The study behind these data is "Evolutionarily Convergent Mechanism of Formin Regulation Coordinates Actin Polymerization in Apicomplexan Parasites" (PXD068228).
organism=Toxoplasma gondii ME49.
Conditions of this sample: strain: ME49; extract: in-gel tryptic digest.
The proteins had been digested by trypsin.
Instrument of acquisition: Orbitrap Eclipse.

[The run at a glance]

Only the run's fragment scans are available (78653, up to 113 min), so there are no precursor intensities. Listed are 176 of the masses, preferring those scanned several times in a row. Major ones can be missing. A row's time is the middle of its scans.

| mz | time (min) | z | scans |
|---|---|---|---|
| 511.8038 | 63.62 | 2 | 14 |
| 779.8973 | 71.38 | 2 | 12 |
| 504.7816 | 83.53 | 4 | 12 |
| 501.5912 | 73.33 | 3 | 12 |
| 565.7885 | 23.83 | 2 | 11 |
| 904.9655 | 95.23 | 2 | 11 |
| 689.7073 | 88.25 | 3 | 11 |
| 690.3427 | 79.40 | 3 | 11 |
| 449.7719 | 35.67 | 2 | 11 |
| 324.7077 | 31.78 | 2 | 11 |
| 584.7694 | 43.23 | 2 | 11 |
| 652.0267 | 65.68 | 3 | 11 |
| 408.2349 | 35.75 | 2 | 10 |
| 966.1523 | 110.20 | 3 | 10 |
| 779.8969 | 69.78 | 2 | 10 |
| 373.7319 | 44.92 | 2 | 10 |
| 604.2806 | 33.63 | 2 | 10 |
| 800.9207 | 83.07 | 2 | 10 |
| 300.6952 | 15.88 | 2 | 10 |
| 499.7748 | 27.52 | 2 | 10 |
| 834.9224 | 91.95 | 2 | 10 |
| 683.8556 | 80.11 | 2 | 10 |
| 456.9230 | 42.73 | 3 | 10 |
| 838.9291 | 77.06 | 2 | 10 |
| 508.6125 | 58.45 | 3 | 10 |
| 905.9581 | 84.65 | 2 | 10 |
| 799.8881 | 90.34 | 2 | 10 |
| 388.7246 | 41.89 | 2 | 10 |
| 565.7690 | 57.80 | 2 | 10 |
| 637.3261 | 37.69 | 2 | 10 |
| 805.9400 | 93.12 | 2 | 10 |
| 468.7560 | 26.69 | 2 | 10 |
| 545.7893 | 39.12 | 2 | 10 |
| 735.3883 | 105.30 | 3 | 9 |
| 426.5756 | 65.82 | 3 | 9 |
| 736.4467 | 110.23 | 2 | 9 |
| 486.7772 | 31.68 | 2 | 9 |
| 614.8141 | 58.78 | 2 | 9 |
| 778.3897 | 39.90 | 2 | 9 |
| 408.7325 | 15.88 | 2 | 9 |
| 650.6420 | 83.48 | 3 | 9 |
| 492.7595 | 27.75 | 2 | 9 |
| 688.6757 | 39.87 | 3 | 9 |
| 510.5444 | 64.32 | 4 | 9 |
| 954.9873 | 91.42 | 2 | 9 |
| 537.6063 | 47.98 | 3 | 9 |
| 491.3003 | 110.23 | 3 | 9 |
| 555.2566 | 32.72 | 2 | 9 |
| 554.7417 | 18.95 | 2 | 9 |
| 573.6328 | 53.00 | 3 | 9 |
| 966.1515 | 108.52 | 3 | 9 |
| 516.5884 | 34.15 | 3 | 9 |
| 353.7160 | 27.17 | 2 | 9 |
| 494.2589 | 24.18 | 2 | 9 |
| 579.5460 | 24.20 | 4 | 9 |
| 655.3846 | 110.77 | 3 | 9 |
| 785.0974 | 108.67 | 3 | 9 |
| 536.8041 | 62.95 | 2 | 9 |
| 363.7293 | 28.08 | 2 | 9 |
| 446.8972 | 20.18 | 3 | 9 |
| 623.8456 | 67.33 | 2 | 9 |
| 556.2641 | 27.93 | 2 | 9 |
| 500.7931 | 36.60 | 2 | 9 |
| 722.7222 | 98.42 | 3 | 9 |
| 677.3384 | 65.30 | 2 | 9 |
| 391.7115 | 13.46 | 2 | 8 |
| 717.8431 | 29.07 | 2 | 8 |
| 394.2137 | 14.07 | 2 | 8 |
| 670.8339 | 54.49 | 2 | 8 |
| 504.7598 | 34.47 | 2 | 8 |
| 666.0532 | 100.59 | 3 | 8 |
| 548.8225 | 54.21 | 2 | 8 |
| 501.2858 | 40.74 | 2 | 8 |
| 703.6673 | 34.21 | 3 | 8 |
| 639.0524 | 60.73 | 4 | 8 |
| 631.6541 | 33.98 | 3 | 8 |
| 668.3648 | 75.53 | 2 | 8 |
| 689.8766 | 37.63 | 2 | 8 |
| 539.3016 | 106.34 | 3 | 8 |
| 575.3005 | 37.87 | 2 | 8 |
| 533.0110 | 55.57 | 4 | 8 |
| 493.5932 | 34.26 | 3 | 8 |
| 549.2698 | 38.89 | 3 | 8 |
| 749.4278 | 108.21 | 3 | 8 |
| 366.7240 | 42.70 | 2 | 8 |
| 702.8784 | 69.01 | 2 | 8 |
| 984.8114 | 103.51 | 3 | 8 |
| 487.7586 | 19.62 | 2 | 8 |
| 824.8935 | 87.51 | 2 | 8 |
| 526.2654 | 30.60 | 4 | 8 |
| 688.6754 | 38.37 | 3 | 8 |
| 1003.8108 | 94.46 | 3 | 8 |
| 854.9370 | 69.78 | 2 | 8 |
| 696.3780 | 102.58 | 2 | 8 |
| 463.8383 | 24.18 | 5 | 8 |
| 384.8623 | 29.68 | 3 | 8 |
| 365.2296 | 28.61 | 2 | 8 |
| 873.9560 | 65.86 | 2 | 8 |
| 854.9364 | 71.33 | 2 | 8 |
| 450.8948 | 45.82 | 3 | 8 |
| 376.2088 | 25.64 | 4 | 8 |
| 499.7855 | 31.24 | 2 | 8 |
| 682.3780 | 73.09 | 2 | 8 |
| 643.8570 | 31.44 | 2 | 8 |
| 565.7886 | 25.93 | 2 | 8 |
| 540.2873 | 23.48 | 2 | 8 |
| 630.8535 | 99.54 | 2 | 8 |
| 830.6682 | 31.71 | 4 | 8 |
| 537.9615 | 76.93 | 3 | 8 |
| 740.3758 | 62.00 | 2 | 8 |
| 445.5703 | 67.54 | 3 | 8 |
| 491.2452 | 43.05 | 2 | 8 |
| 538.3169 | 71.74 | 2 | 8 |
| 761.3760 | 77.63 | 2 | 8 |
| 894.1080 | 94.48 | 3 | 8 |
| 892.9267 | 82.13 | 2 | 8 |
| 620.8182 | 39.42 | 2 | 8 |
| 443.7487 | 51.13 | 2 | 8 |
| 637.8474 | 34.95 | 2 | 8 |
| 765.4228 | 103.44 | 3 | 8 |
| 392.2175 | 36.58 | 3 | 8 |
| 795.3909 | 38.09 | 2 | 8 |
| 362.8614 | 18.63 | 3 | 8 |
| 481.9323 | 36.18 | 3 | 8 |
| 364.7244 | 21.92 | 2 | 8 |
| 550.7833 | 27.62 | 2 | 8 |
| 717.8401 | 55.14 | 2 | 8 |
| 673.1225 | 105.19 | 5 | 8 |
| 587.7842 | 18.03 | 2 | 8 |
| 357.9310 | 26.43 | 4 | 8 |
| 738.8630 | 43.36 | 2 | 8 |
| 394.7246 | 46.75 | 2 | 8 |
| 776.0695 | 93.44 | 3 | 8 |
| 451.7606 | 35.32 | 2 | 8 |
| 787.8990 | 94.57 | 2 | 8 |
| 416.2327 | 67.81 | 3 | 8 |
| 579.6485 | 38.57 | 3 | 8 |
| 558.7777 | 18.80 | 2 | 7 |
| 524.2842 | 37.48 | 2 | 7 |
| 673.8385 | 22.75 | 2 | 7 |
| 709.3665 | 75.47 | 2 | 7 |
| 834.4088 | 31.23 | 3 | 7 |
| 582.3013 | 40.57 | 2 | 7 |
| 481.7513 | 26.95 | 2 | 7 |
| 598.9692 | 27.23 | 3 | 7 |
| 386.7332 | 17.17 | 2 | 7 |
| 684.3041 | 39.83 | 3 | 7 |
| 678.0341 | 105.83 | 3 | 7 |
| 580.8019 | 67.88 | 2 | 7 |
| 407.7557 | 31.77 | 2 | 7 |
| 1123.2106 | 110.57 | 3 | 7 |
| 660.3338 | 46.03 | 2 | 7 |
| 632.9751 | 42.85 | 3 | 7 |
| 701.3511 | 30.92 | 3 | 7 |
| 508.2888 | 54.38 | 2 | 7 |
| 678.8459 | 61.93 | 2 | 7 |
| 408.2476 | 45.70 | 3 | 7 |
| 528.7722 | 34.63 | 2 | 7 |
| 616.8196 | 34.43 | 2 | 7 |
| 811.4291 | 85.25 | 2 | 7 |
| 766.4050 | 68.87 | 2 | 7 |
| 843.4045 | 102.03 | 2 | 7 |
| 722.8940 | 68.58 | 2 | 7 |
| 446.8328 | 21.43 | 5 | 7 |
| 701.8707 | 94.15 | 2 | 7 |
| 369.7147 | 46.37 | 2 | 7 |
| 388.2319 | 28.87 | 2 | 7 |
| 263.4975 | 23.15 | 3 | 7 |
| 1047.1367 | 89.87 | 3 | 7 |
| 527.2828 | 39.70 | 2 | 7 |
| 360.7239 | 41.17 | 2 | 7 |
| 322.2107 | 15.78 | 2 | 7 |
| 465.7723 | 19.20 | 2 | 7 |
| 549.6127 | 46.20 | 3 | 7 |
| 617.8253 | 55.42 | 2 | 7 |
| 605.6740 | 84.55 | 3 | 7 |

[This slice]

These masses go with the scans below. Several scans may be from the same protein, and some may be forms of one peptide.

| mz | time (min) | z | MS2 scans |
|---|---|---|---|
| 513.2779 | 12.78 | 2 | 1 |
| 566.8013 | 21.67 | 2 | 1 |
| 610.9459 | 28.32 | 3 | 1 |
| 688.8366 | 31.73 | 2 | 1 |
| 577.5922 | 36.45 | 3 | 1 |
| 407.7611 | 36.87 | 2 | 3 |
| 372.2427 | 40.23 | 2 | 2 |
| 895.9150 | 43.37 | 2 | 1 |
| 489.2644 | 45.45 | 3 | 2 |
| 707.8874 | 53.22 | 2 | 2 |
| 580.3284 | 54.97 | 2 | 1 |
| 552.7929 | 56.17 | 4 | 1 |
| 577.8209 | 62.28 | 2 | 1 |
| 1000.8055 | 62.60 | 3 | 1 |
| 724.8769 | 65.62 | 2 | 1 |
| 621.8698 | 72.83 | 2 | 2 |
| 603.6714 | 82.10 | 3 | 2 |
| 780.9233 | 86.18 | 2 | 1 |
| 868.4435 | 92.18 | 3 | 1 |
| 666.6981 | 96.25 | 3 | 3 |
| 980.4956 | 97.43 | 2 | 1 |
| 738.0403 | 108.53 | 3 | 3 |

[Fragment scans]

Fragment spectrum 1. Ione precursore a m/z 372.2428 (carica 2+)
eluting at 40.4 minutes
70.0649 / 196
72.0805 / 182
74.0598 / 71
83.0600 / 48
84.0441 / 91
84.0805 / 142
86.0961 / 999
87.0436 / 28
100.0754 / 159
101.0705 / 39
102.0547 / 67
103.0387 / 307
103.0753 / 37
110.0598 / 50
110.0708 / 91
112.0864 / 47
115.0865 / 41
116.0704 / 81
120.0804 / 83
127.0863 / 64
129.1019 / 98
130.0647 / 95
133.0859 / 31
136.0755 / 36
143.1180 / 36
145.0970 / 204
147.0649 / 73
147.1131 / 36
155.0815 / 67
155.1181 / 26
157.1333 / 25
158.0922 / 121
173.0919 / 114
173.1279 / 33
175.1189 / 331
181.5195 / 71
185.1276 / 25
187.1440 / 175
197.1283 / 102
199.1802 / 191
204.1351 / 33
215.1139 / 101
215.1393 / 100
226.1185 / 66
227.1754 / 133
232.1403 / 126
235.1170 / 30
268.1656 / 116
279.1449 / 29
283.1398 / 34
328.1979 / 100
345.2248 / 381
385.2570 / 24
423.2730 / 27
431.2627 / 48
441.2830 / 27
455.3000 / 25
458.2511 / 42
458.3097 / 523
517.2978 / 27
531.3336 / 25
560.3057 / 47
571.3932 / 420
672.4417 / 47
Peak labels: 175.12 (y1 +R); 232.14 (y2 +G); 345.22 (y3 +L); 458.31 (y4 +L); 571.39 (y5 +L); 672.44 (y6 +T); 173.09 (b2 +AT); 158.09 (y1-NH3); 215.11 (y2-NH3); 328.20 (y3-NH3); 441.28 (y4-NH3); 155.08 (b2-H2O); 268.17 (b3-H2O); 145.10 (a2); 187.14 (int. TL-CO); 197.13 (int. TL-H2O); 199.18 (int. LL-CO); 215.14 (int. TL); 227.18 (int. LL); 74.06 (immonium T); 86.10 (immonium L/I); 112.09 (immonium R-NH3)
Interpretation: ATLLLGR, confident, 99%
Source protein: Cleavage and polyadenylation specificity factor subunit 2 (TGME49_219440, S8FZG0)

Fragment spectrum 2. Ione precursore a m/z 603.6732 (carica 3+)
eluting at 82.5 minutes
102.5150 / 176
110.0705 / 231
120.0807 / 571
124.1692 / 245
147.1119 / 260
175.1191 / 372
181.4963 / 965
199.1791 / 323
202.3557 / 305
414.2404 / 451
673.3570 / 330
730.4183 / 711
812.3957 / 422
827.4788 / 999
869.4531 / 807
Peak labels: 175.12 (y1 +R); 730.42 (y7); 827.48 (y8 +P); 414.24 (y8(2+)); 869.45 (b8); 110.07 (immonium H); 120.08 (immonium F)
Interpretation: FSHVGLLDLPSGQAVLR, fairly confident, 90%
Source protein: Cleavage and polyadenylation specificity factor subunit 2 (TGME49_219440, S8FZG0)

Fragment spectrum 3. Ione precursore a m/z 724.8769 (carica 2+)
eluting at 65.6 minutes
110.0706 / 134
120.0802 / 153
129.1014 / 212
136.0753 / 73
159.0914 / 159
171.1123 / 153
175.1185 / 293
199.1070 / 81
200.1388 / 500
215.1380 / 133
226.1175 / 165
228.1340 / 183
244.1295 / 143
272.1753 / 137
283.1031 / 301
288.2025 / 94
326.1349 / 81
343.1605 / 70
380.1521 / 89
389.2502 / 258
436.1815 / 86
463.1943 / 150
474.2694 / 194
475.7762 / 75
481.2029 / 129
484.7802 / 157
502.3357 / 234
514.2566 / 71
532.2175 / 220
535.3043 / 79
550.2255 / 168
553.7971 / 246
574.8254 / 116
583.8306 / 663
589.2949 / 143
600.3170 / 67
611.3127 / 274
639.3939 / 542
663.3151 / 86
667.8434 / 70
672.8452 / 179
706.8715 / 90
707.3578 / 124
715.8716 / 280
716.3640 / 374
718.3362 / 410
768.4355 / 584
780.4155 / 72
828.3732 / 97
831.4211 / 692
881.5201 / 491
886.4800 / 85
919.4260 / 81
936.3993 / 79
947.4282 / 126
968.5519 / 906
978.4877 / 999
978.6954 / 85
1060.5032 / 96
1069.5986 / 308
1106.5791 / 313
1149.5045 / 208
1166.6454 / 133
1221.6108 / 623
Peak labels: 175.12 (y1 +R); 288.20 (y2 +I); 389.25 (y3 +T); 502.34 (y4 +L); 639.39 (y5 +H); 768.44 (y6 +E); 881.52 (y7 +L); 968.55 (y8 +S); 484.78 (y8(2+)); 1069.60 (y9 +T); 535.30 (y9(2+)); 1166.65 (y10 +P); 583.83 (y10(2+)); 283.10 (b3 +[Gln->pyro-Glu]-QGN); 380.15 (b4 +P); 481.20 (b5 +T); 947.43 (b9); 1060.50 (b10 +L); 475.78 (y8-H2O(2+)); 574.83 (y10-H2O(2+)); 463.19 (b5-H2O); 550.23 (b6-H2O); 663.32 (b7-H2O); 919.43 (a9); 715.87 (precursor-H2O(2+)); 716.36 (precursor-NH3(2+)); 171.11 (int. PT-CO); 199.11 (int. PT); 215.14 (int. LT); 110.07 (immonium H)
Interpretation: [Gln->pyro-Glu]-QGNPTSLEHLTIR, confident, 99%
Source protein: Small nuclear ribonucleoprotein Sm D1 (TGME49_267350, A0A125YGA1)

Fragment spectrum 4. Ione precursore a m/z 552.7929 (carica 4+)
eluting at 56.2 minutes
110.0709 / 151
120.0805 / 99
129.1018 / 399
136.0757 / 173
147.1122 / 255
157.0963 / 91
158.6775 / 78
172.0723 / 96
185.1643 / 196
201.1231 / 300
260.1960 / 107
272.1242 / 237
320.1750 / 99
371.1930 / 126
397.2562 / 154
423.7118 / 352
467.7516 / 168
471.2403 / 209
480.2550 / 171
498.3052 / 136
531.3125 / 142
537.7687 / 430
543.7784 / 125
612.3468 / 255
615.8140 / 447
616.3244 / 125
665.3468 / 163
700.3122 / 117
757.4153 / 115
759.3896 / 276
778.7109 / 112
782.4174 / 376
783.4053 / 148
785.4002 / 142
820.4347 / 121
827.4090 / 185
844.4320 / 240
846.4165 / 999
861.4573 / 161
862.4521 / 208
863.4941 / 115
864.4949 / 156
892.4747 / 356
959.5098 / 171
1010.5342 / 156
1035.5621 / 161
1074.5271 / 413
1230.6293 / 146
Peak labels: 147.11 (y1 +K); 260.20 (y2 +L); 397.26 (y3 +H); 498.31 (y4 +T); 612.35 (y5 +N); 759.39 (y6 +M[Oxidation]); 846.42 (y7 +S); 423.71 (y7(2+)); 959.51 (y8 +I); 480.26 (y8(2+)); 1074.53 (y9 +D); 537.77 (y9(2+)); 1230.63 (y11 +GV); 615.81 (y11(2+)); 665.35 (y12(2+) +V); 862.45 (y16(2+)); 172.07 (b2 +NG); 1035.56 (b11); 129.10 (y1-H2O); 371.19 (y6-H2O(2+)); 782.42 (y7-CH4SO); 785.40 (y15-NH3(2+)); 1010.53 (y19-NH3(2+)); 861.46 (b9-H2O); 616.32 (b13-H2O(2+)); 157.10 (int. VG); 201.12 (int. TV); 272.12 (int. GVD); 110.07 (immonium H)
Interpretation: NGTVIHGTVVGVDISM[Oxidation]NTHLK, confident, 99%
Source protein: Small nuclear ribonucleoprotein Sm D1 (TGME49_267350, A0A125YGA1)

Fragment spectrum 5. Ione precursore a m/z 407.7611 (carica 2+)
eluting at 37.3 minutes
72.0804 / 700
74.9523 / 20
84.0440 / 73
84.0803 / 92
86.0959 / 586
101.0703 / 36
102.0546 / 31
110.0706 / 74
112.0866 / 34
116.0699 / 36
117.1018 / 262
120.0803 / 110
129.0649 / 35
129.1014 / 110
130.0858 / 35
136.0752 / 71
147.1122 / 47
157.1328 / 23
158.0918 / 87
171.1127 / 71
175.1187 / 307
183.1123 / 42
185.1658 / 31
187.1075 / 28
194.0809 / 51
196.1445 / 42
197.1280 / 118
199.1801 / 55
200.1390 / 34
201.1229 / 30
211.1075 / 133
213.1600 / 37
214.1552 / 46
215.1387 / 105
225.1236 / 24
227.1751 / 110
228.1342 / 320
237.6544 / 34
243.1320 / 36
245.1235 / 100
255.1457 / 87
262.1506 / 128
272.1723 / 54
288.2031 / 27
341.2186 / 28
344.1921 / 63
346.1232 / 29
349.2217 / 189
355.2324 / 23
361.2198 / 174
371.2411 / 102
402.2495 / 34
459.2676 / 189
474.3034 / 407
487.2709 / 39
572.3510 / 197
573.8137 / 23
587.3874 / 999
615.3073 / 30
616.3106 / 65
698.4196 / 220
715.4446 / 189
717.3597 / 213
Peak labels: 175.12 (y1 +R); 262.15 (y2 +S); 361.22 (y3 +V); 474.30 (y4 +L); 237.65 (y4(2+)); 587.39 (y5 +L); 715.44 (y6 +Q); 228.13 (b2 +VQ); 341.22 (b3 +L); 158.09 (y1-NH3); 245.12 (y2-NH3); 344.19 (y3-NH3); 698.42 (y6-NH3); 349.22 (y6-H2O(2+)); 211.11 (b2-NH3); 200.14 (a2); 185.17 (int. LV-CO); 187.11 (int. VS); 199.18 (int. LL-CO); 213.16 (int. LV); 227.18 (int. LL); 355.23 (int. QLL); 72.08 (immonium V); 84.04 (immonium Q-NH3); 86.10 (immonium L/I); 101.07 (immonium Q); 112.09 (immonium R-NH3)
Interpretation: VQLLVSR, confident, 99%
Source protein: Cleavage and polyadenylation specificity factor subunit 2 (TGME49_219440, S8FZG0)

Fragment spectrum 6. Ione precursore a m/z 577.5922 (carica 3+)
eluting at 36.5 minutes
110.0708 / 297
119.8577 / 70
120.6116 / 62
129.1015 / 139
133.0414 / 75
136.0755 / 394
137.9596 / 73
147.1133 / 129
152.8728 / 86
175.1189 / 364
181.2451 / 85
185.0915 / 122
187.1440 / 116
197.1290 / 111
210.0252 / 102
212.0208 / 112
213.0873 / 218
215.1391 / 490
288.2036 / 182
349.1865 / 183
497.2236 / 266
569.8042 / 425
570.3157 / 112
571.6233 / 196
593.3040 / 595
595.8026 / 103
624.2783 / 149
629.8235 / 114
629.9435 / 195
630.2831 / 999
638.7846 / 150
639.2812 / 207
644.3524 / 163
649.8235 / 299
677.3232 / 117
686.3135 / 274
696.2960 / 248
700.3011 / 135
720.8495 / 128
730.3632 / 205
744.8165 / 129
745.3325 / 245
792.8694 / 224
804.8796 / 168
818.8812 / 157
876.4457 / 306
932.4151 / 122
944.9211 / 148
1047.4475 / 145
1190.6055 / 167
Peak labels: 175.12 (y1 +R); 593.30 (y5); 730.36 (y6 +H); 932.42 (y8 +SD); 1047.45 (y9 +D); 638.78 (y12(2+) +GTA); 696.30 (y13(2+) +D); 744.82 (y14(2+) +P); 215.14 (a2); 110.07 (immonium H); 639.28 (y12(2+) isotope)
Interpretation: EIPDGTADSDHPSFSR, confident, 99%
Source protein: ABC1 protein (TGME49_203940, S8GNC9)

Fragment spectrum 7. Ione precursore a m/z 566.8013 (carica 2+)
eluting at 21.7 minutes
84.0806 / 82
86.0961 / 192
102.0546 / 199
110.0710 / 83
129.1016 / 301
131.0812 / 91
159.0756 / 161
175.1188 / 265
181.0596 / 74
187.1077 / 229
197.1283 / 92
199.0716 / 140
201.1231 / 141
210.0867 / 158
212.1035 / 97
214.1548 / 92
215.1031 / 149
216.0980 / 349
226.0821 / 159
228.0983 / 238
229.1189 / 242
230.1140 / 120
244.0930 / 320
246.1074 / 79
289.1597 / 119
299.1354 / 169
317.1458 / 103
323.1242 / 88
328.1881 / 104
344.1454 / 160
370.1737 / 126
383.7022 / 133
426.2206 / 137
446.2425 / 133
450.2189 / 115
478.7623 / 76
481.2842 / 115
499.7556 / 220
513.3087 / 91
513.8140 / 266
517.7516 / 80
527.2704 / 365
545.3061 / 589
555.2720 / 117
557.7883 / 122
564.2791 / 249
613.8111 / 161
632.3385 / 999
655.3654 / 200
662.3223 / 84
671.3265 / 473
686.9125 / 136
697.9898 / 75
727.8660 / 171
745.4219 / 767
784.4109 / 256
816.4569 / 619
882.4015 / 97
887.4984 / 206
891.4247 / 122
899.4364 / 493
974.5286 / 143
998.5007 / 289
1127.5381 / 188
Peak labels: 175.12 (y1 +R); 545.31 (y5); 632.34 (y6 +S); 745.42 (y7 +L); 816.46 (y8 +A); 887.50 (y9 +A); 974.53 (y10 +S); 159.08 (b2 +AS); 246.11 (b3 +S); 317.15 (b4 +A); 478.76 (y10-H2O(2+)); 228.10 (b3-H2O); 299.14 (b4-H2O); 370.17 (b5-H2O); 131.08 (a2); 557.79 (precursor-H2O(2+)); 212.10 (int. SAA-H2O); 230.11 (int. SAA); 86.10 (immonium L/I)
Interpretation: ASSAALSPSVSR, confident, 99%
Source protein: Cleavage and polyadenylation specificity factor subunit 2 (TGME49_219440, S8FZG0)
Likely interfering peptide: NEIDVEVDEKTHNR, charge 3, m/z 566.61; its peaks: 244.09 (b2); 289.16 (y2); 426.22 (y3); 527.27 (y4); 655.37 (y5); 784.41 (y6); 899.44 (y7); 998.50 (y8); 1127.54 (y9)

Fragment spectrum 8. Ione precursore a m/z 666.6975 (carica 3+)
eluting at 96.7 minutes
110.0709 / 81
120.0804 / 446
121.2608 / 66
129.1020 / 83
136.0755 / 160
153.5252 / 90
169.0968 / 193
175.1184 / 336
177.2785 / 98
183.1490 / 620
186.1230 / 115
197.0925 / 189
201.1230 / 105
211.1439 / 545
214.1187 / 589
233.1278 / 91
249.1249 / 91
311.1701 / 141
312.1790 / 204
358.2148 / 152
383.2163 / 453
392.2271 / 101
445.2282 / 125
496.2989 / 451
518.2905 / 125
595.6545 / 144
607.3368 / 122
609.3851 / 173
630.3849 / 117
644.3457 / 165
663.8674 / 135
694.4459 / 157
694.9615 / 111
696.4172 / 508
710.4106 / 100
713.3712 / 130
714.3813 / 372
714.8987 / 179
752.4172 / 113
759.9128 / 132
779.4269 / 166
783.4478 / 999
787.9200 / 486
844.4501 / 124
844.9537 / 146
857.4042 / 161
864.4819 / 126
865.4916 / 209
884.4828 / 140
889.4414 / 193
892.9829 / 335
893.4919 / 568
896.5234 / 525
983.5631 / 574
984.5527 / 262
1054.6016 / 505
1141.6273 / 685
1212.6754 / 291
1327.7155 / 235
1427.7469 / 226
Peak labels: 175.12 (y1 +R); 312.18 (y2 +H); 383.22 (y3 +A); 496.30 (y4 +L); 609.39 (y5 +L); 696.42 (y6 +S); 783.45 (y7 +S); 392.23 (y7(2+)); 896.52 (y8 +L); 983.56 (y9 +S); 1054.60 (y10 +A); 1141.63 (y11 +S); 1212.68 (y12 +A); 663.87 (y13(2+) +N); 1427.75 (y14 +T); 714.38 (y14(2+)); 787.92 (y15(2+) +F); 844.45 (y16(2+) +L); 892.98 (y17(2+) +P); 214.12 (b2 +VN); 311.17 (b3 +P); 884.48 (y17-NH3(2+)); 197.09 (b2-NH3); 186.12 (a2); 183.15 (int. PL-CO); 201.12 (int. SL); 211.14 (int. PL); 249.12 (int. FT); 358.21 (int. PLF); 110.07 (immonium H); 120.08 (immonium F); 844.95 (y16(2+) isotope); 893.49 (y17(2+) isotope)
Interpretation: VNPLFTNASASLSSLLAHR, confident, 99%
Source protein: Cleavage and polyadenylation specificity factor subunit 2 (TGME49_219440, S8FZG0)

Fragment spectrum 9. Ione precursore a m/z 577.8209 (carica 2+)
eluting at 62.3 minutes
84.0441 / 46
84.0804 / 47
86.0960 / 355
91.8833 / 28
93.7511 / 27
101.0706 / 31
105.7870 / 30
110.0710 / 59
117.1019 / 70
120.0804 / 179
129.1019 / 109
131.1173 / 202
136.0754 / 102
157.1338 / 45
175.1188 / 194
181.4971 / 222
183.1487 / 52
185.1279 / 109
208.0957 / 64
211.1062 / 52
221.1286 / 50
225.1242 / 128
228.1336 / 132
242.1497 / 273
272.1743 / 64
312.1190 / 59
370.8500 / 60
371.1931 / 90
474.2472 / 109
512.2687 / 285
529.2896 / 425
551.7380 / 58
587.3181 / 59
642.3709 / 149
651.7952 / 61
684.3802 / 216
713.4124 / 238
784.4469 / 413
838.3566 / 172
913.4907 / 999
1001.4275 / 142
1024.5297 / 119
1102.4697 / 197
Peak labels: 175.12 (y1 +R); 529.29 (y4 +PAW); 642.37 (y5 +L); 713.41 (y6 +A); 784.45 (y7 +A); 913.49 (y8 +E); 242.15 (b2 +LQ); 371.19 (b3 +E); 512.27 (y4-NH3); 1024.53 (y9-NH3); 225.12 (b2-NH3); 157.13 (int. AL-CO); 185.13 (int. AL); 84.04 (immonium E-H2O); 86.10 (immonium L/I); 101.07 (immonium Q)
Interpretation: LQEAALPAWR, confident, 99%
Source protein: Cleavage and polyadenylation specificity factor subunit 2 (TGME49_219440, S8FZG0)

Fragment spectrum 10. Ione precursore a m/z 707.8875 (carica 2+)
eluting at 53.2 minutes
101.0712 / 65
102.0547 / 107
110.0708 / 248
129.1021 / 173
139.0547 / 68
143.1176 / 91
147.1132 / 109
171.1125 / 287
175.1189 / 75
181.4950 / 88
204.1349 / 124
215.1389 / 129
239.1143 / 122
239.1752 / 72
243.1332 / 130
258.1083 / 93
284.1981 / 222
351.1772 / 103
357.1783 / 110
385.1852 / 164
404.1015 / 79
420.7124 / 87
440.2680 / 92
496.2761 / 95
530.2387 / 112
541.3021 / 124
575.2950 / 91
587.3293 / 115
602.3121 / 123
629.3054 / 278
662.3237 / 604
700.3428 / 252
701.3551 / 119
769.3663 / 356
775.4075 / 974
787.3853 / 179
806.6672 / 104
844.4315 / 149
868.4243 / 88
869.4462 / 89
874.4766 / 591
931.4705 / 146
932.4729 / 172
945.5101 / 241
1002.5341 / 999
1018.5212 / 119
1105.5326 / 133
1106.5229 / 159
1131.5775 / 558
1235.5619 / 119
Peak labels: 175.12 (y1 +R); 575.30 (y5); 662.32 (y6 +S); 775.41 (y7 +L); 874.48 (y8 +V); 945.51 (y9 +A); 1002.53 (y10 +G); 1131.58 (y11 +E); 171.11 (b2 +VA); 284.20 (b3 +L); 541.30 (b6 +EGA); 143.12 (a2); 215.14 (int. LE-CO); 243.13 (int. LE); 258.11 (int. EGA); 357.18 (int. EGAV); 101.07 (immonium Q); 102.05 (immonium E)
Interpretation: VALEGAVLSNAQSR, confident, 99%
Source protein: Cleavage and polyadenylation specificity factor subunit 2 (TGME49_219440, S8FZG0)

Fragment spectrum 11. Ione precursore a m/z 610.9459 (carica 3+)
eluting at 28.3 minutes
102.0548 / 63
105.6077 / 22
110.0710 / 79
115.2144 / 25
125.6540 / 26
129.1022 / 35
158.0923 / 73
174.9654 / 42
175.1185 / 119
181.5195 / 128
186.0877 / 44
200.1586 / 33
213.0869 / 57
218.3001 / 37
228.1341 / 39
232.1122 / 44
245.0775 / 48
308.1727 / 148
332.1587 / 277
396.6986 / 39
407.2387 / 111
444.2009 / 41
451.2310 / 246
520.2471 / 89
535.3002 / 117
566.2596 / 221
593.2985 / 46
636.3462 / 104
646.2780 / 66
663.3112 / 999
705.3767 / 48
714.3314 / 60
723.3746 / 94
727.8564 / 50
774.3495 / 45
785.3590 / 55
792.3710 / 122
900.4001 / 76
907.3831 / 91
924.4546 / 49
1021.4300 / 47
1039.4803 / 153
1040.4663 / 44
Peak labels: 175.12 (y1 +R); 451.23 (y3 +FE); 566.26 (y4 +D); 663.31 (y5 +P); 332.16 (y5(2+)); 907.38 (y7 +DE); 1021.43 (y8 +N); 308.17 (b3 +VAH); 407.24 (b4 +V); 535.30 (b5 +Q); 636.35 (b6 +T); 723.37 (b7 +S); 924.45 (b9 +SN); 1039.48 (b10 +D); 520.25 (b10(2+)); 158.09 (y1-NH3); 646.28 (y5-NH3); 774.35 (y6-H2O); 705.38 (b7-H2O); 396.70 (b8-H2O(2+)); 213.09 (int. PD); 228.13 (int. VQ); 245.08 (int. DE); 102.05 (immonium E); 110.07 (immonium H)
Interpretation: VAHVQTSSNDEPDFER, confident, 99%
Source protein: Uncharacterized protein (TGME49_299670, S8GAZ0)

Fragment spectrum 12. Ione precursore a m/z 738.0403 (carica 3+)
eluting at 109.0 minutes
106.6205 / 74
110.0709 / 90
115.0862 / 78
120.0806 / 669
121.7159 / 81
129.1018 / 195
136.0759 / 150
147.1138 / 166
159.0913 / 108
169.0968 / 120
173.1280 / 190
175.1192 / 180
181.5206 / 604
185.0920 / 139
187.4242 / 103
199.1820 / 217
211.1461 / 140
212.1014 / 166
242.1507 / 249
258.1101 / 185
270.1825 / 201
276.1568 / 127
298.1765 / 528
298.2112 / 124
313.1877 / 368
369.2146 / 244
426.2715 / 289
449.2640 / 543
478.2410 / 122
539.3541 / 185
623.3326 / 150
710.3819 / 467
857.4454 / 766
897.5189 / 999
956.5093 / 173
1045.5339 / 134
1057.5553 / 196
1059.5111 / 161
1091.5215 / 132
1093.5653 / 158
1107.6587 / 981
Peak labels: 147.11 (y1 +K); 276.16 (y2 +E); 623.33 (y5 +SFL); 710.38 (y6 +S); 857.45 (y7 +F); 956.51 (y8 +V); 1057.56 (y9 +T); 242.15 (b2 +IQ); 313.19 (b3 +A); 426.27 (b4 +L); 539.35 (b5 +I); 129.10 (y1-H2O); 298.21 (int. ALI); 120.08 (immonium F)
Interpretation: IQALIDQEDETVFSSFLEK, confident, 99%
Source protein: Uncharacterized protein (TGME49_299670, S8GAZ0)

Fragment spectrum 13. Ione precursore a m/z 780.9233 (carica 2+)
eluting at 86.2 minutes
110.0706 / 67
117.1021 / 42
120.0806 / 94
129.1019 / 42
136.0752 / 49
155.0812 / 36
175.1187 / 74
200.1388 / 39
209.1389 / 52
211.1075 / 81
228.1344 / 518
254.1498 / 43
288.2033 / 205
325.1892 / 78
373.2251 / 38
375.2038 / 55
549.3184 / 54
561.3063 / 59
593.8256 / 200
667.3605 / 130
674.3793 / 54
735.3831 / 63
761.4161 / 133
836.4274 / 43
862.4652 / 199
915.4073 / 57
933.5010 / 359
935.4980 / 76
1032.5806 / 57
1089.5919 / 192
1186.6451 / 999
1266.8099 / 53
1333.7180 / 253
Peak labels: 175.12 (y1 +R); 288.20 (y2 +L); 674.38 (y6); 761.42 (y7 +S); 862.47 (y8 +T); 933.50 (y9 +A); 1089.59 (y11 +GV); 1186.65 (y12 +P); 593.83 (y12(2+)); 1333.72 (y13 +F); 667.36 (y13(2+)); 228.13 (b2 +VQ); 375.20 (b3 +F); 211.11 (b2-NH3); 200.14 (a2); 155.08 (int. PG); 254.15 (int. PGV); 325.19 (int. PGVA); 120.08 (immonium F)
Interpretation: VQFPGVATSIASDLR, confident, 99%
Source protein: ABC1 protein (TGME49_203940, S8GNC9)

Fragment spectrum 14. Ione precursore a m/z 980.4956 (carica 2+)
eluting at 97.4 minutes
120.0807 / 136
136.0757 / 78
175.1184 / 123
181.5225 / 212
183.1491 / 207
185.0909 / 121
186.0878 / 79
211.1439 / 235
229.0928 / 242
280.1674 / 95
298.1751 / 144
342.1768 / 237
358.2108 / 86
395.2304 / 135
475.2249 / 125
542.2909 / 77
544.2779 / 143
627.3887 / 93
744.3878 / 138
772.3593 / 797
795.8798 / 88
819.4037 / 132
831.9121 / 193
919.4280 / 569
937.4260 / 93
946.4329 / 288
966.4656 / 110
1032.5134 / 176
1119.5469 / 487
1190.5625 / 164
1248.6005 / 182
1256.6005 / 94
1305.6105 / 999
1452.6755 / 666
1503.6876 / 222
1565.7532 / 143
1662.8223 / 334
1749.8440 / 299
Peak labels: 175.12 (y1 +R); 475.22 (y4 +GNE); 772.36 (y7 +PAE); 919.43 (y8 +F); 1032.51 (y9 +L); 1119.55 (y10 +S); 1248.60 (y11 +E); 1305.61 (y12 +G); 1452.68 (y13 +F); 1565.75 (y14 +L); 1662.82 (y15 +P); 831.91 (y15(2+)); 1749.84 (y16 +S); 211.14 (b2 +LP); 298.18 (b3 +S); 395.23 (b4 +P); 280.17 (b3-H2O); 183.15 (a2); 185.09 (int. PS); 358.21 (int. PLF); 544.28 (int. PLFGE); 120.08 (immonium F)
Interpretation: LPSPLFGESLFPAEGNER, confident, 99%
Source protein: ABC1 protein (TGME49_203940, S8GNC9)
Likely interfering peptide: NNLFIGQFDPFGSPTDSHFGSGNLSER, charge 3, m/z 980.79; its peaks: 229.09 (b2); 342.18 (b3); 966.47 (y9); 1190.56 (y11); 1503.69 (y14)

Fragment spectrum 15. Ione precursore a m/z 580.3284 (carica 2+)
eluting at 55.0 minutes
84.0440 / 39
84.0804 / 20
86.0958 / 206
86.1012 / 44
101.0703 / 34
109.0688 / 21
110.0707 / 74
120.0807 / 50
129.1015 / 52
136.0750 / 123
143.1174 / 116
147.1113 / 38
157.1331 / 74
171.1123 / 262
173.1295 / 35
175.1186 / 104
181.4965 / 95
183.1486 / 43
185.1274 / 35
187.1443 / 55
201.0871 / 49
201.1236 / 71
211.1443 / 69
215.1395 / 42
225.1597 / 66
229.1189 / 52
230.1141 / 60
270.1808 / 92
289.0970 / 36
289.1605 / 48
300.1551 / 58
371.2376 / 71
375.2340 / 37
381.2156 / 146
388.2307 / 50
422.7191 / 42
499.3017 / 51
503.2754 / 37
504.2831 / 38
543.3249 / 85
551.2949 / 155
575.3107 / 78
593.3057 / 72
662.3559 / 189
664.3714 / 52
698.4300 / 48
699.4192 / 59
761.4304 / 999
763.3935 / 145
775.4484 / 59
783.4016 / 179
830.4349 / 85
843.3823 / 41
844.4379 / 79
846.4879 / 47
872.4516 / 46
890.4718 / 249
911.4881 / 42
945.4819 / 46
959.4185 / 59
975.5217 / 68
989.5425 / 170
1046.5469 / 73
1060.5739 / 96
Peak labels: 175.12 (y1 +R); 289.16 (y3 +GG); 388.23 (y4 +V); 551.29 (y5 +Y); 664.37 (y6 +L); 761.43 (y7 +P); 381.22 (y7(2+)); 890.47 (y8 +E); 989.54 (y9 +V); 1060.57 (y10 +A); 171.11 (b2 +VA); 270.18 (b3 +V); 872.45 (y8-H2O); 143.12 (a2); 183.15 (int. PL-CO); 201.12 (int. VE-CO); 211.14 (int. PL); 229.12 (int. VE); 300.16 (int. AVE); 84.04 (immonium E-H2O); 86.10 (immonium L/I); 136.08 (immonium Y)
Interpretation: VAVEPLYVGGR, confident, 99%
Source protein: Cleavage and polyadenylation specificity factor subunit 2 (TGME49_219440, S8FZG0)
Likely interfering peptide: VLHGADPATLTSAELSR, charge 3, m/z 579.98; its peaks: 375.23 (y3); 575.31 (y5); 593.31 (b6); 763.39 (y7); 975.52 (b10)

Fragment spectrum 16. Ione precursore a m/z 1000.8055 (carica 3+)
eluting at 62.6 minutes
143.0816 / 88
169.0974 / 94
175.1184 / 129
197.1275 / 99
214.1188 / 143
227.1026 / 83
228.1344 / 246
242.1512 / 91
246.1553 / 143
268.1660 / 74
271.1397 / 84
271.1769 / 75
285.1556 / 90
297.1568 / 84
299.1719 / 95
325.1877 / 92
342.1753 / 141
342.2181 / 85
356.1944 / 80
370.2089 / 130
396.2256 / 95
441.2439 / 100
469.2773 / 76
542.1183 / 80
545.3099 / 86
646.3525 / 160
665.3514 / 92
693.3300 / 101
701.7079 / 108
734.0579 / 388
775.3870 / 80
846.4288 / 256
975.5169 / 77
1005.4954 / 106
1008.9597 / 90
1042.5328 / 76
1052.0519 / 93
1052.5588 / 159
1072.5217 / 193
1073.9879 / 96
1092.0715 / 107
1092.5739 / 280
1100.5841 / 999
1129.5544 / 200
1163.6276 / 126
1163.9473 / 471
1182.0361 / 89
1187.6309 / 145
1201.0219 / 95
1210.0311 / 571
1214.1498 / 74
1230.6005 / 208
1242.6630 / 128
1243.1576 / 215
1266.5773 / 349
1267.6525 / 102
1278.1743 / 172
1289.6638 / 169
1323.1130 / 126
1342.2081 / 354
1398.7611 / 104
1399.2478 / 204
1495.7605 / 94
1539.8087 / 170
Peak labels: 175.12 (y1 +R); 246.16 (y2 +A); 545.31 (y5 +AVE); 646.35 (y6 +T); 775.39 (y7 +E); 846.43 (y8 +A); 1072.52 (y10 +PE); 1129.55 (y11 +G); 1230.60 (y12 +T); 1008.96 (y19(2+)); 1210.03 (y23(2+)); 1266.58 (y24(2+) +L); 1323.11 (y25(2+) +L); 228.13 (b3 +GAV); 356.19 (b4 +Q); 469.28 (b5 +L); 1201.02 (y23-H2O(2+)); 299.17 (int. AVQ)
Interpretation: GAVQLLGSEEREGEGEETGPEAETAVEAR, confident, 99%
Source protein: Cleavage and polyadenylation specificity factor subunit 2 (TGME49_219440, S8FZG0)

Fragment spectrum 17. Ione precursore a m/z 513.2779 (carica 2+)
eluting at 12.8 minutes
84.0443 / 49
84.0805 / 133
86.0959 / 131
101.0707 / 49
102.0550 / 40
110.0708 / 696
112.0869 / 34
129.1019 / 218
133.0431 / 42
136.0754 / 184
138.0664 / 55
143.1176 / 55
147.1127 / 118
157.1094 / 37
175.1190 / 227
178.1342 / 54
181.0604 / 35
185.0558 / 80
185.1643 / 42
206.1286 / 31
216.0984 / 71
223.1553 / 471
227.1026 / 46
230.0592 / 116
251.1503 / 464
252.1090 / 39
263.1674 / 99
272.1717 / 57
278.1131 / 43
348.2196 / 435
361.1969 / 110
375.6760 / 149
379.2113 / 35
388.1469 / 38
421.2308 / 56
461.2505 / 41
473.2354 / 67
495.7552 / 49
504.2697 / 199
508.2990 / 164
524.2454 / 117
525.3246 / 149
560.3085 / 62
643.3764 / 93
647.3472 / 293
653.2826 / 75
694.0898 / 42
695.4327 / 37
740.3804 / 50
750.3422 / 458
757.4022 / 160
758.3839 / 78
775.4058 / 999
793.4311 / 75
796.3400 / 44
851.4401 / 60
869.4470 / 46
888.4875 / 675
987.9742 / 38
Peak labels: 175.12 (y1 +R); 647.35 (y6); 775.41 (y7 +Q); 888.49 (y8 +L); 251.15 (b2 +HL); 379.21 (b3 +Q); 851.44 (b8); 157.11 (y1-H2O); 757.40 (y7-H2O); 758.38 (y7-NH3); 361.20 (b3-H2O); 223.16 (a2); 504.27 (precursor-H2O(2+)); 216.10 (int. QS); 84.04 (immonium Q-NH3); 86.10 (immonium L/I); 101.07 (immonium Q); 110.07 (immonium H); 112.09 (immonium R-NH3)
Interpretation: HLQSIQGSR, confident, 99%
Source protein: Uncharacterized protein (TGME49_299670, S8GAZ0)

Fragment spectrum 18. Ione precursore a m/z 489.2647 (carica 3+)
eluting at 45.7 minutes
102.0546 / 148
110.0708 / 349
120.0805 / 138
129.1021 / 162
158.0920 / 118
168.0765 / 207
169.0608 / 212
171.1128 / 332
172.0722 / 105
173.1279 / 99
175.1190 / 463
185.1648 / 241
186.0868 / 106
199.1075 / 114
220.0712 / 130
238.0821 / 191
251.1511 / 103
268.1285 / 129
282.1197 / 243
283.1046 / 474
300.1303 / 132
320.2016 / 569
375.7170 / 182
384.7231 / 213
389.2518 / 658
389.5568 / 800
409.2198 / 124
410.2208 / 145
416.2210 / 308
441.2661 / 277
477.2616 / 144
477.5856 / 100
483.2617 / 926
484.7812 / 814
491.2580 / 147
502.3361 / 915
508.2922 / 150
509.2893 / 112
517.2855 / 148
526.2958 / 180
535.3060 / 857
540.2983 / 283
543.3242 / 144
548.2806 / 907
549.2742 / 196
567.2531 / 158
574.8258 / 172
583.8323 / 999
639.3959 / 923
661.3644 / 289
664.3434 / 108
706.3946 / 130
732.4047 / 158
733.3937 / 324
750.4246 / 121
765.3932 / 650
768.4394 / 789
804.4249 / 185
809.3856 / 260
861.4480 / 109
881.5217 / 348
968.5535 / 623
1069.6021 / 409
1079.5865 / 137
Compared with scan 3, this peptide measures about 17.03 Da heavier. Shared peaks include that scan's y5, y6, y7, y8, y8(2+), y9, y9(2+) and y10(2+). Shifted by that mass: scan 3's b3 to 300.13.
Peak labels: 175.12 (y1 +R); 389.25 (y3 +TI); 502.34 (y4 +L); 639.40 (y5 +H); 320.20 (y5(2+)); 768.44 (y6 +E); 384.72 (y6(2+)); 881.52 (y7 +L); 441.27 (y7(2+)); 968.55 (y8 +S); 484.78 (y8(2+)); 1069.60 (y9 +T); 535.31 (y9(2+)); 583.83 (y10(2+) +P); 389.56 (y10(3+)); 186.09 (b2 +QG); 300.13 (b3 +N); 750.42 (y6-H2O); 375.72 (y6-H2O(2+)); 526.30 (y9-H2O(2+)); 574.83 (y10-H2O(2+)); 168.08 (b2-H2O); 169.06 (b2-NH3); 282.12 (b3-H2O); 283.10 (b3-NH3); 567.25 (b6-H2O); 809.39 (b8-H2O); 158.09 (a2); 483.26 (precursor-H2O(3+)); 733.39 (precursor(2+)); 171.11 (int. PT-CO); 172.07 (int. GN); 199.11 (int. PT); 251.15 (int. HL); 102.05 (immonium E); 110.07 (immonium H)
Interpretation: QGNPTSLEHLTIR, confident, 99%
Source protein: Small nuclear ribonucleoprotein Sm D1 (TGME49_267350, A0A125YGA1)

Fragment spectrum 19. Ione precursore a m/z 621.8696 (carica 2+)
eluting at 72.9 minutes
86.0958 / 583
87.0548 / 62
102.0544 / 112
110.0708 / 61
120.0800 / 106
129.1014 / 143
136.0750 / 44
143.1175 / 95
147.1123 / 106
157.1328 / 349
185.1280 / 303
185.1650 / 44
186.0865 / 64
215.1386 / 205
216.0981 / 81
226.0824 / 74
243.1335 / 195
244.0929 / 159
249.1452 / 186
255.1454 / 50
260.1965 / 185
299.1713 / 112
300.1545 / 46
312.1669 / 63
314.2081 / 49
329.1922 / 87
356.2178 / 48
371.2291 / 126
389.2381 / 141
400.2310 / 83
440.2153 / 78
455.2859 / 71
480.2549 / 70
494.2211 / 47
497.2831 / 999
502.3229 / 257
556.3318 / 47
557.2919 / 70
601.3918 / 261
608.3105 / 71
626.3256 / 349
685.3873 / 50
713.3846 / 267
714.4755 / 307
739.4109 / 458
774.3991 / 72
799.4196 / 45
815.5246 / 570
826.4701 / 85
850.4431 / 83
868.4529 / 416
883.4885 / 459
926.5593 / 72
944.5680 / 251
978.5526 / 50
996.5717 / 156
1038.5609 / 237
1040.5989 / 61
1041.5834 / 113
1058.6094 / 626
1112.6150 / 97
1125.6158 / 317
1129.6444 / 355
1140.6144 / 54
Peak labels: 147.11 (y1 +K); 260.20 (y2 +L); 389.24 (y3 +E); 502.32 (y4 +I); 601.39 (y5 +V); 714.48 (y6 +L); 815.52 (y7 +T); 944.57 (y8 +E); 1058.61 (y9 +N); 1129.64 (y10 +A); 185.13 (b2 +LA); 299.17 (b3 +N); 129.10 (y1-H2O); 371.23 (y3-H2O); 926.56 (y8-H2O); 1040.60 (y9-H2O); 1041.58 (y9-NH3); 1112.62 (y10-NH3); 157.13 (a2); 186.09 (int. AN); 215.14 (int. TL); 216.10 (int. NE-CO); 226.08 (int. NE-H2O); 243.13 (int. IE); 244.09 (int. NE); 314.21 (int. TLV); 356.22 (int. IEL); 455.29 (int. LVIE); 86.10 (immonium L/I); 87.05 (immonium N); 102.05 (immonium E)
Interpretation: LANETLVIELK, confident, 99%
Source protein: Small nuclear ribonucleoprotein Sm D1 (TGME49_267350, A0A125YGA1)
Likely interfering peptide: KLEVNEIGIEIEPAGPR, charge 3, m/z 622.01; its peaks: 329.19 (y3); 400.23 (y4); 497.28 (y5); 626.33 (y6); 713.38 (b6); 739.41 (y7); 826.47 (b7); 868.45 (y8); 883.49 (b8); 996.57 (b9); 1038.56 (y10); 1125.62 (b10)

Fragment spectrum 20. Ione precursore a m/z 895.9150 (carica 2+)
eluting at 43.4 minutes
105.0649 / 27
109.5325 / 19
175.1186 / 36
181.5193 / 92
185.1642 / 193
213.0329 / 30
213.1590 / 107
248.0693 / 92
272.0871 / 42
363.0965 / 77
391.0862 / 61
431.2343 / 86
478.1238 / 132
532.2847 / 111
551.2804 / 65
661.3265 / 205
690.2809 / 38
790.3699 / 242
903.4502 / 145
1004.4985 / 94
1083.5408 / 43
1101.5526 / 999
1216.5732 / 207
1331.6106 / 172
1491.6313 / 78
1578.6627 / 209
Peak labels: 175.12 (y1 +R); 431.23 (y4 +GQA); 532.28 (y5 +T); 661.33 (y6 +E); 790.37 (y7 +E); 903.45 (y8 +L); 1004.50 (y9 +T); 1101.55 (y10 +P); 551.28 (y10(2+)); 1216.57 (y11 +D); 1331.61 (y12 +D); 1491.63 (y13 +C[Carbamidomethyl]); 1578.66 (y14 +S); 213.16 (b2 +LV); 690.28 (b6); 1083.54 (y10-H2O); 185.16 (a2); 248.07 (int. SC[Carbamidomethyl]); 363.10 (int. SC[Carbamidomethyl]D); 478.12 (int. SC[Carbamidomethyl]DD)
Interpretation: LVSC[Carbamidomethyl]DDPTLEETGQAR, confident, 99%
Source protein: Cleavage and polyadenylation specificity factor subunit 2 (TGME49_219440, S8FZG0)

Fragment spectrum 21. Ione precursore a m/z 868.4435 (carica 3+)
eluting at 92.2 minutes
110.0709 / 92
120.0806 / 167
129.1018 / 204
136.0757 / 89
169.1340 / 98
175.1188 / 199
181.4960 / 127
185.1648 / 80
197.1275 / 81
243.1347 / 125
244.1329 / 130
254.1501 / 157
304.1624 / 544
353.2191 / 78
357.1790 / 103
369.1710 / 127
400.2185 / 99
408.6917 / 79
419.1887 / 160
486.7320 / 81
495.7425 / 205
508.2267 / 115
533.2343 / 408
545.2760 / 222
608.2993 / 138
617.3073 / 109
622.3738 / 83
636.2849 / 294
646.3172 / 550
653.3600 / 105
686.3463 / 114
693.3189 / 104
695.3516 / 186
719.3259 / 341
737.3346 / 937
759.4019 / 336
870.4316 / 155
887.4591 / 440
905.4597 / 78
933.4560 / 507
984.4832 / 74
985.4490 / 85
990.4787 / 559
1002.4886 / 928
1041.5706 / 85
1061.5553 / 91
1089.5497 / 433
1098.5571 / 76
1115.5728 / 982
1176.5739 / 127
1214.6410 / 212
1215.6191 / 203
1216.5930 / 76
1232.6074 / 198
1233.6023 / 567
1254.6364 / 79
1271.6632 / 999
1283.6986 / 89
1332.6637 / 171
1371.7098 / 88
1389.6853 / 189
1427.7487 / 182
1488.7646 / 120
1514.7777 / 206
Peak labels: 175.12 (y1 +R); 304.16 (y2 +E); 419.19 (y3 +D); 533.23 (y4 +N); 646.32 (y5 +L); 759.40 (y6 +I); 887.46 (y7 +Q); 1002.49 (y8 +D); 1115.57 (y9 +I); 1214.64 (y10 +V); 1271.66 (y11 +G); 1427.75 (y13 +GV); 1514.78 (y14 +S); 508.23 (b5); 636.28 (b6 +Q); 737.33 (b7 +T); 369.17 (b7(2+)); 933.46 (b9 +PV); 990.48 (b10 +G); 495.74 (b10(2+)); 1089.55 (b11 +V); 545.28 (b11(2+)); 1176.57 (b12 +S); 1233.60 (b13 +G); 617.31 (b13(2+)); 1332.66 (b14 +V); 1389.69 (b15 +G); 695.35 (b15(2+)); 1488.76 (b16 +V); 870.43 (y7-NH3); 984.48 (y8-H2O); 1098.56 (y9-NH3); 1254.64 (y11-NH3); 719.33 (b7-H2O); 408.69 (b8-H2O(2+)); 486.73 (b10-H2O(2+)); 608.30 (b13-H2O(2+)); 686.35 (b15-H2O(2+)); 905.46 (a9); 1061.56 (a11); 169.13 (int. PV-CO); 197.13 (int. PV); 254.15 (int. PVG); 353.22 (int. PVGV); 357.18 (int. IDQ); 110.07 (immonium H)
Interpretation: HGGQQQTPVGVSGVGVIDQILNDER, confident, 99%
Source protein: ABC1 protein (TGME49_203940, S8GNC9)

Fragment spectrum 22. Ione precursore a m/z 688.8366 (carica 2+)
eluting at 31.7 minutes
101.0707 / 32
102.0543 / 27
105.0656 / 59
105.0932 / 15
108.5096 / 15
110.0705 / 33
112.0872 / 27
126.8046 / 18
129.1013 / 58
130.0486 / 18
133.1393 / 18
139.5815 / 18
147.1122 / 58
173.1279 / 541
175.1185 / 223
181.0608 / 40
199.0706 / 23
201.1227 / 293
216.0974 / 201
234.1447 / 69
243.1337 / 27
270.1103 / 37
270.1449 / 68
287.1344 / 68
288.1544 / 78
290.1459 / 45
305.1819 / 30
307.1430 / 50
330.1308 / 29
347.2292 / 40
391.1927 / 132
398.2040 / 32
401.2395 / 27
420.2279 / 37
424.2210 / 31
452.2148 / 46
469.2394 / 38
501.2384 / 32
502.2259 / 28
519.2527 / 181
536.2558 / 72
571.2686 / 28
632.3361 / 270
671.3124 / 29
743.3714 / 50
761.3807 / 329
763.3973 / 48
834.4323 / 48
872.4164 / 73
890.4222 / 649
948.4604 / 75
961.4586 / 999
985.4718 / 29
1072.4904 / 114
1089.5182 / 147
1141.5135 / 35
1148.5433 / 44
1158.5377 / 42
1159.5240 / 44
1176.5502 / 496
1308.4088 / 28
Peak labels: 175.12 (y1 +R); 290.15 (y2 +D); 391.19 (y3 +T); 519.25 (y4 +Q); 632.34 (y5 +L); 761.38 (y6 +E); 890.42 (y7 +E); 961.46 (y8 +A); 1089.52 (y9 +Q); 1176.55 (y10 +S); 201.12 (b2 +SL); 288.15 (b3 +S); 501.24 (y4-H2O); 502.23 (y4-NH3); 743.37 (y6-H2O); 872.42 (y7-H2O); 1072.49 (y9-NH3); 536.26 (y9-H2O(2+)); 1158.54 (y10-H2O); 1159.52 (y10-NH3); 270.14 (b3-H2O); 398.20 (b4-H2O); 469.24 (b5-H2O); 173.13 (a2); 216.10 (int. SQ); 243.13 (int. EL); 287.13 (int. SQA); 330.13 (int. AEE); 101.07 (immonium Q); 102.05 (immonium E); 112.09 (immonium R-NH3)
Interpretation: SLSQAEELQTDR, confident, 99%
Source protein: Cleavage and polyadenylation specificity factor subunit 2 (TGME49_219440, S8FZG0)

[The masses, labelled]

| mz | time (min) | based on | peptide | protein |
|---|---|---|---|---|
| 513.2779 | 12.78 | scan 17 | HLQSIQGSR | Uncharacterized protein (S8GAZ0) |
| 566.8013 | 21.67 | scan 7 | ASSAALSPSVSR | Cleavage and polyadenylation specificity factor subunit 2 (S8FZG0) |
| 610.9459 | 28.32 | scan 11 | VAHVQTSSNDEPDFER | Uncharacterized protein (S8GAZ0) |
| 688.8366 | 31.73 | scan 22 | SLSQAEELQTDR | Cleavage and polyadenylation specificity factor subunit 2 (S8FZG0) |
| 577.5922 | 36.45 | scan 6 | EIPDGTADSDHPSFSR | ABC1 protein (S8GNC9) |
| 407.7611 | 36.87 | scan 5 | VQLLVSR | Cleavage and polyadenylation specificity factor subunit 2 (S8FZG0) |
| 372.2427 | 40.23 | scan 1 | ATLLLGR | Cleavage and polyadenylation specificity factor subunit 2 (S8FZG0) |
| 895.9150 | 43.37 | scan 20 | LVSC[Carbamidomethyl]DDPTLEETGQAR | Cleavage and polyadenylation specificity factor subunit 2 (S8FZG0) |
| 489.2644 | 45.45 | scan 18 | QGNPTSLEHLTIR | Small nuclear ribonucleoprotein Sm D1 (A0A125YGA1) |
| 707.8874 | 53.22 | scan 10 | VALEGAVLSNAQSR | Cleavage and polyadenylation specificity factor subunit 2 (S8FZG0) |
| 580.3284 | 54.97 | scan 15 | VAVEPLYVGGR | Cleavage and polyadenylation specificity factor subunit 2 (S8FZG0) |
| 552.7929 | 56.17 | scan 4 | NGTVIHGTVVGVDISM[Oxidation]NTHLK | Small nuclear ribonucleoprotein Sm D1 (A0A125YGA1) |
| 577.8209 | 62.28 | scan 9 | LQEAALPAWR | Cleavage and polyadenylation specificity factor subunit 2 (S8FZG0) |
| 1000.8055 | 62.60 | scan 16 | GAVQLLGSEEREGEGEETGPEAETAVEAR | Cleavage and polyadenylation specificity factor subunit 2 (S8FZG0) |
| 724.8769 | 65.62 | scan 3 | [Gln->pyro-Glu]-QGNPTSLEHLTIR | Small nuclear ribonucleoprotein Sm D1 (A0A125YGA1) |
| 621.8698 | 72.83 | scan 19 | LANETLVIELK | Small nuclear ribonucleoprotein Sm D1 (A0A125YGA1) |
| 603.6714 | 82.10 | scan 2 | FSHVGLLDLPSGQAVLR | Cleavage and polyadenylation specificity factor subunit 2 (S8FZG0) |
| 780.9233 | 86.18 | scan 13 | VQFPGVATSIASDLR | ABC1 protein (S8GNC9) |
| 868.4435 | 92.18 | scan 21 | HGGQQQTPVGVSGVGVIDQILNDER | ABC1 protein (S8GNC9) |
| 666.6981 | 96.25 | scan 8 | VNPLFTNASASLSSLLAHR | Cleavage and polyadenylation specificity factor subunit 2 (S8FZG0) |
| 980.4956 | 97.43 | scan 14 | LPSPLFGESLFPAEGNER | ABC1 protein (S8GNC9) |
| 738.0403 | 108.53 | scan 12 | IQALIDQEDETVFSSFLEK | Uncharacterized protein (S8GAZ0) |

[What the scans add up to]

- Scans 1, 2, 5, 7, 8, 9, 10, 15, 16, 20 and 22: 11 peptides of Cleavage and polyadenylation specificity factor subunit 2 (TGME49_219440, S8FZG0). These scans cover residues 4-14, 123-136, 458-476, 1167-1176, 1249-1260, 1371-1389, 1394-1410, 1463-1491, 1538-1553 and 1602-1608 of its 1707 residues.
- Scans 3, 4, 18 and 19: 3 peptides of Small nuclear ribonucleoprotein Sm D1 (TGME49_267350, A0A125YGA1). These scans cover residues 10-41 and 49-61 of its 121 residues.
- Scans 6, 13, 14 and 21: 4 peptides of ABC1 protein (TGME49_203940, S8GNC9). These scans cover residues 647-664, 944-959, 963-987 and 1087-1101 of its 1395 residues.
- Scans 11, 12 and 17: 3 peptides of Uncharacterized protein (TGME49_299670, S8GAZ0). These scans cover residues 249-257, 349-364 and 460-478 of its 592 residues.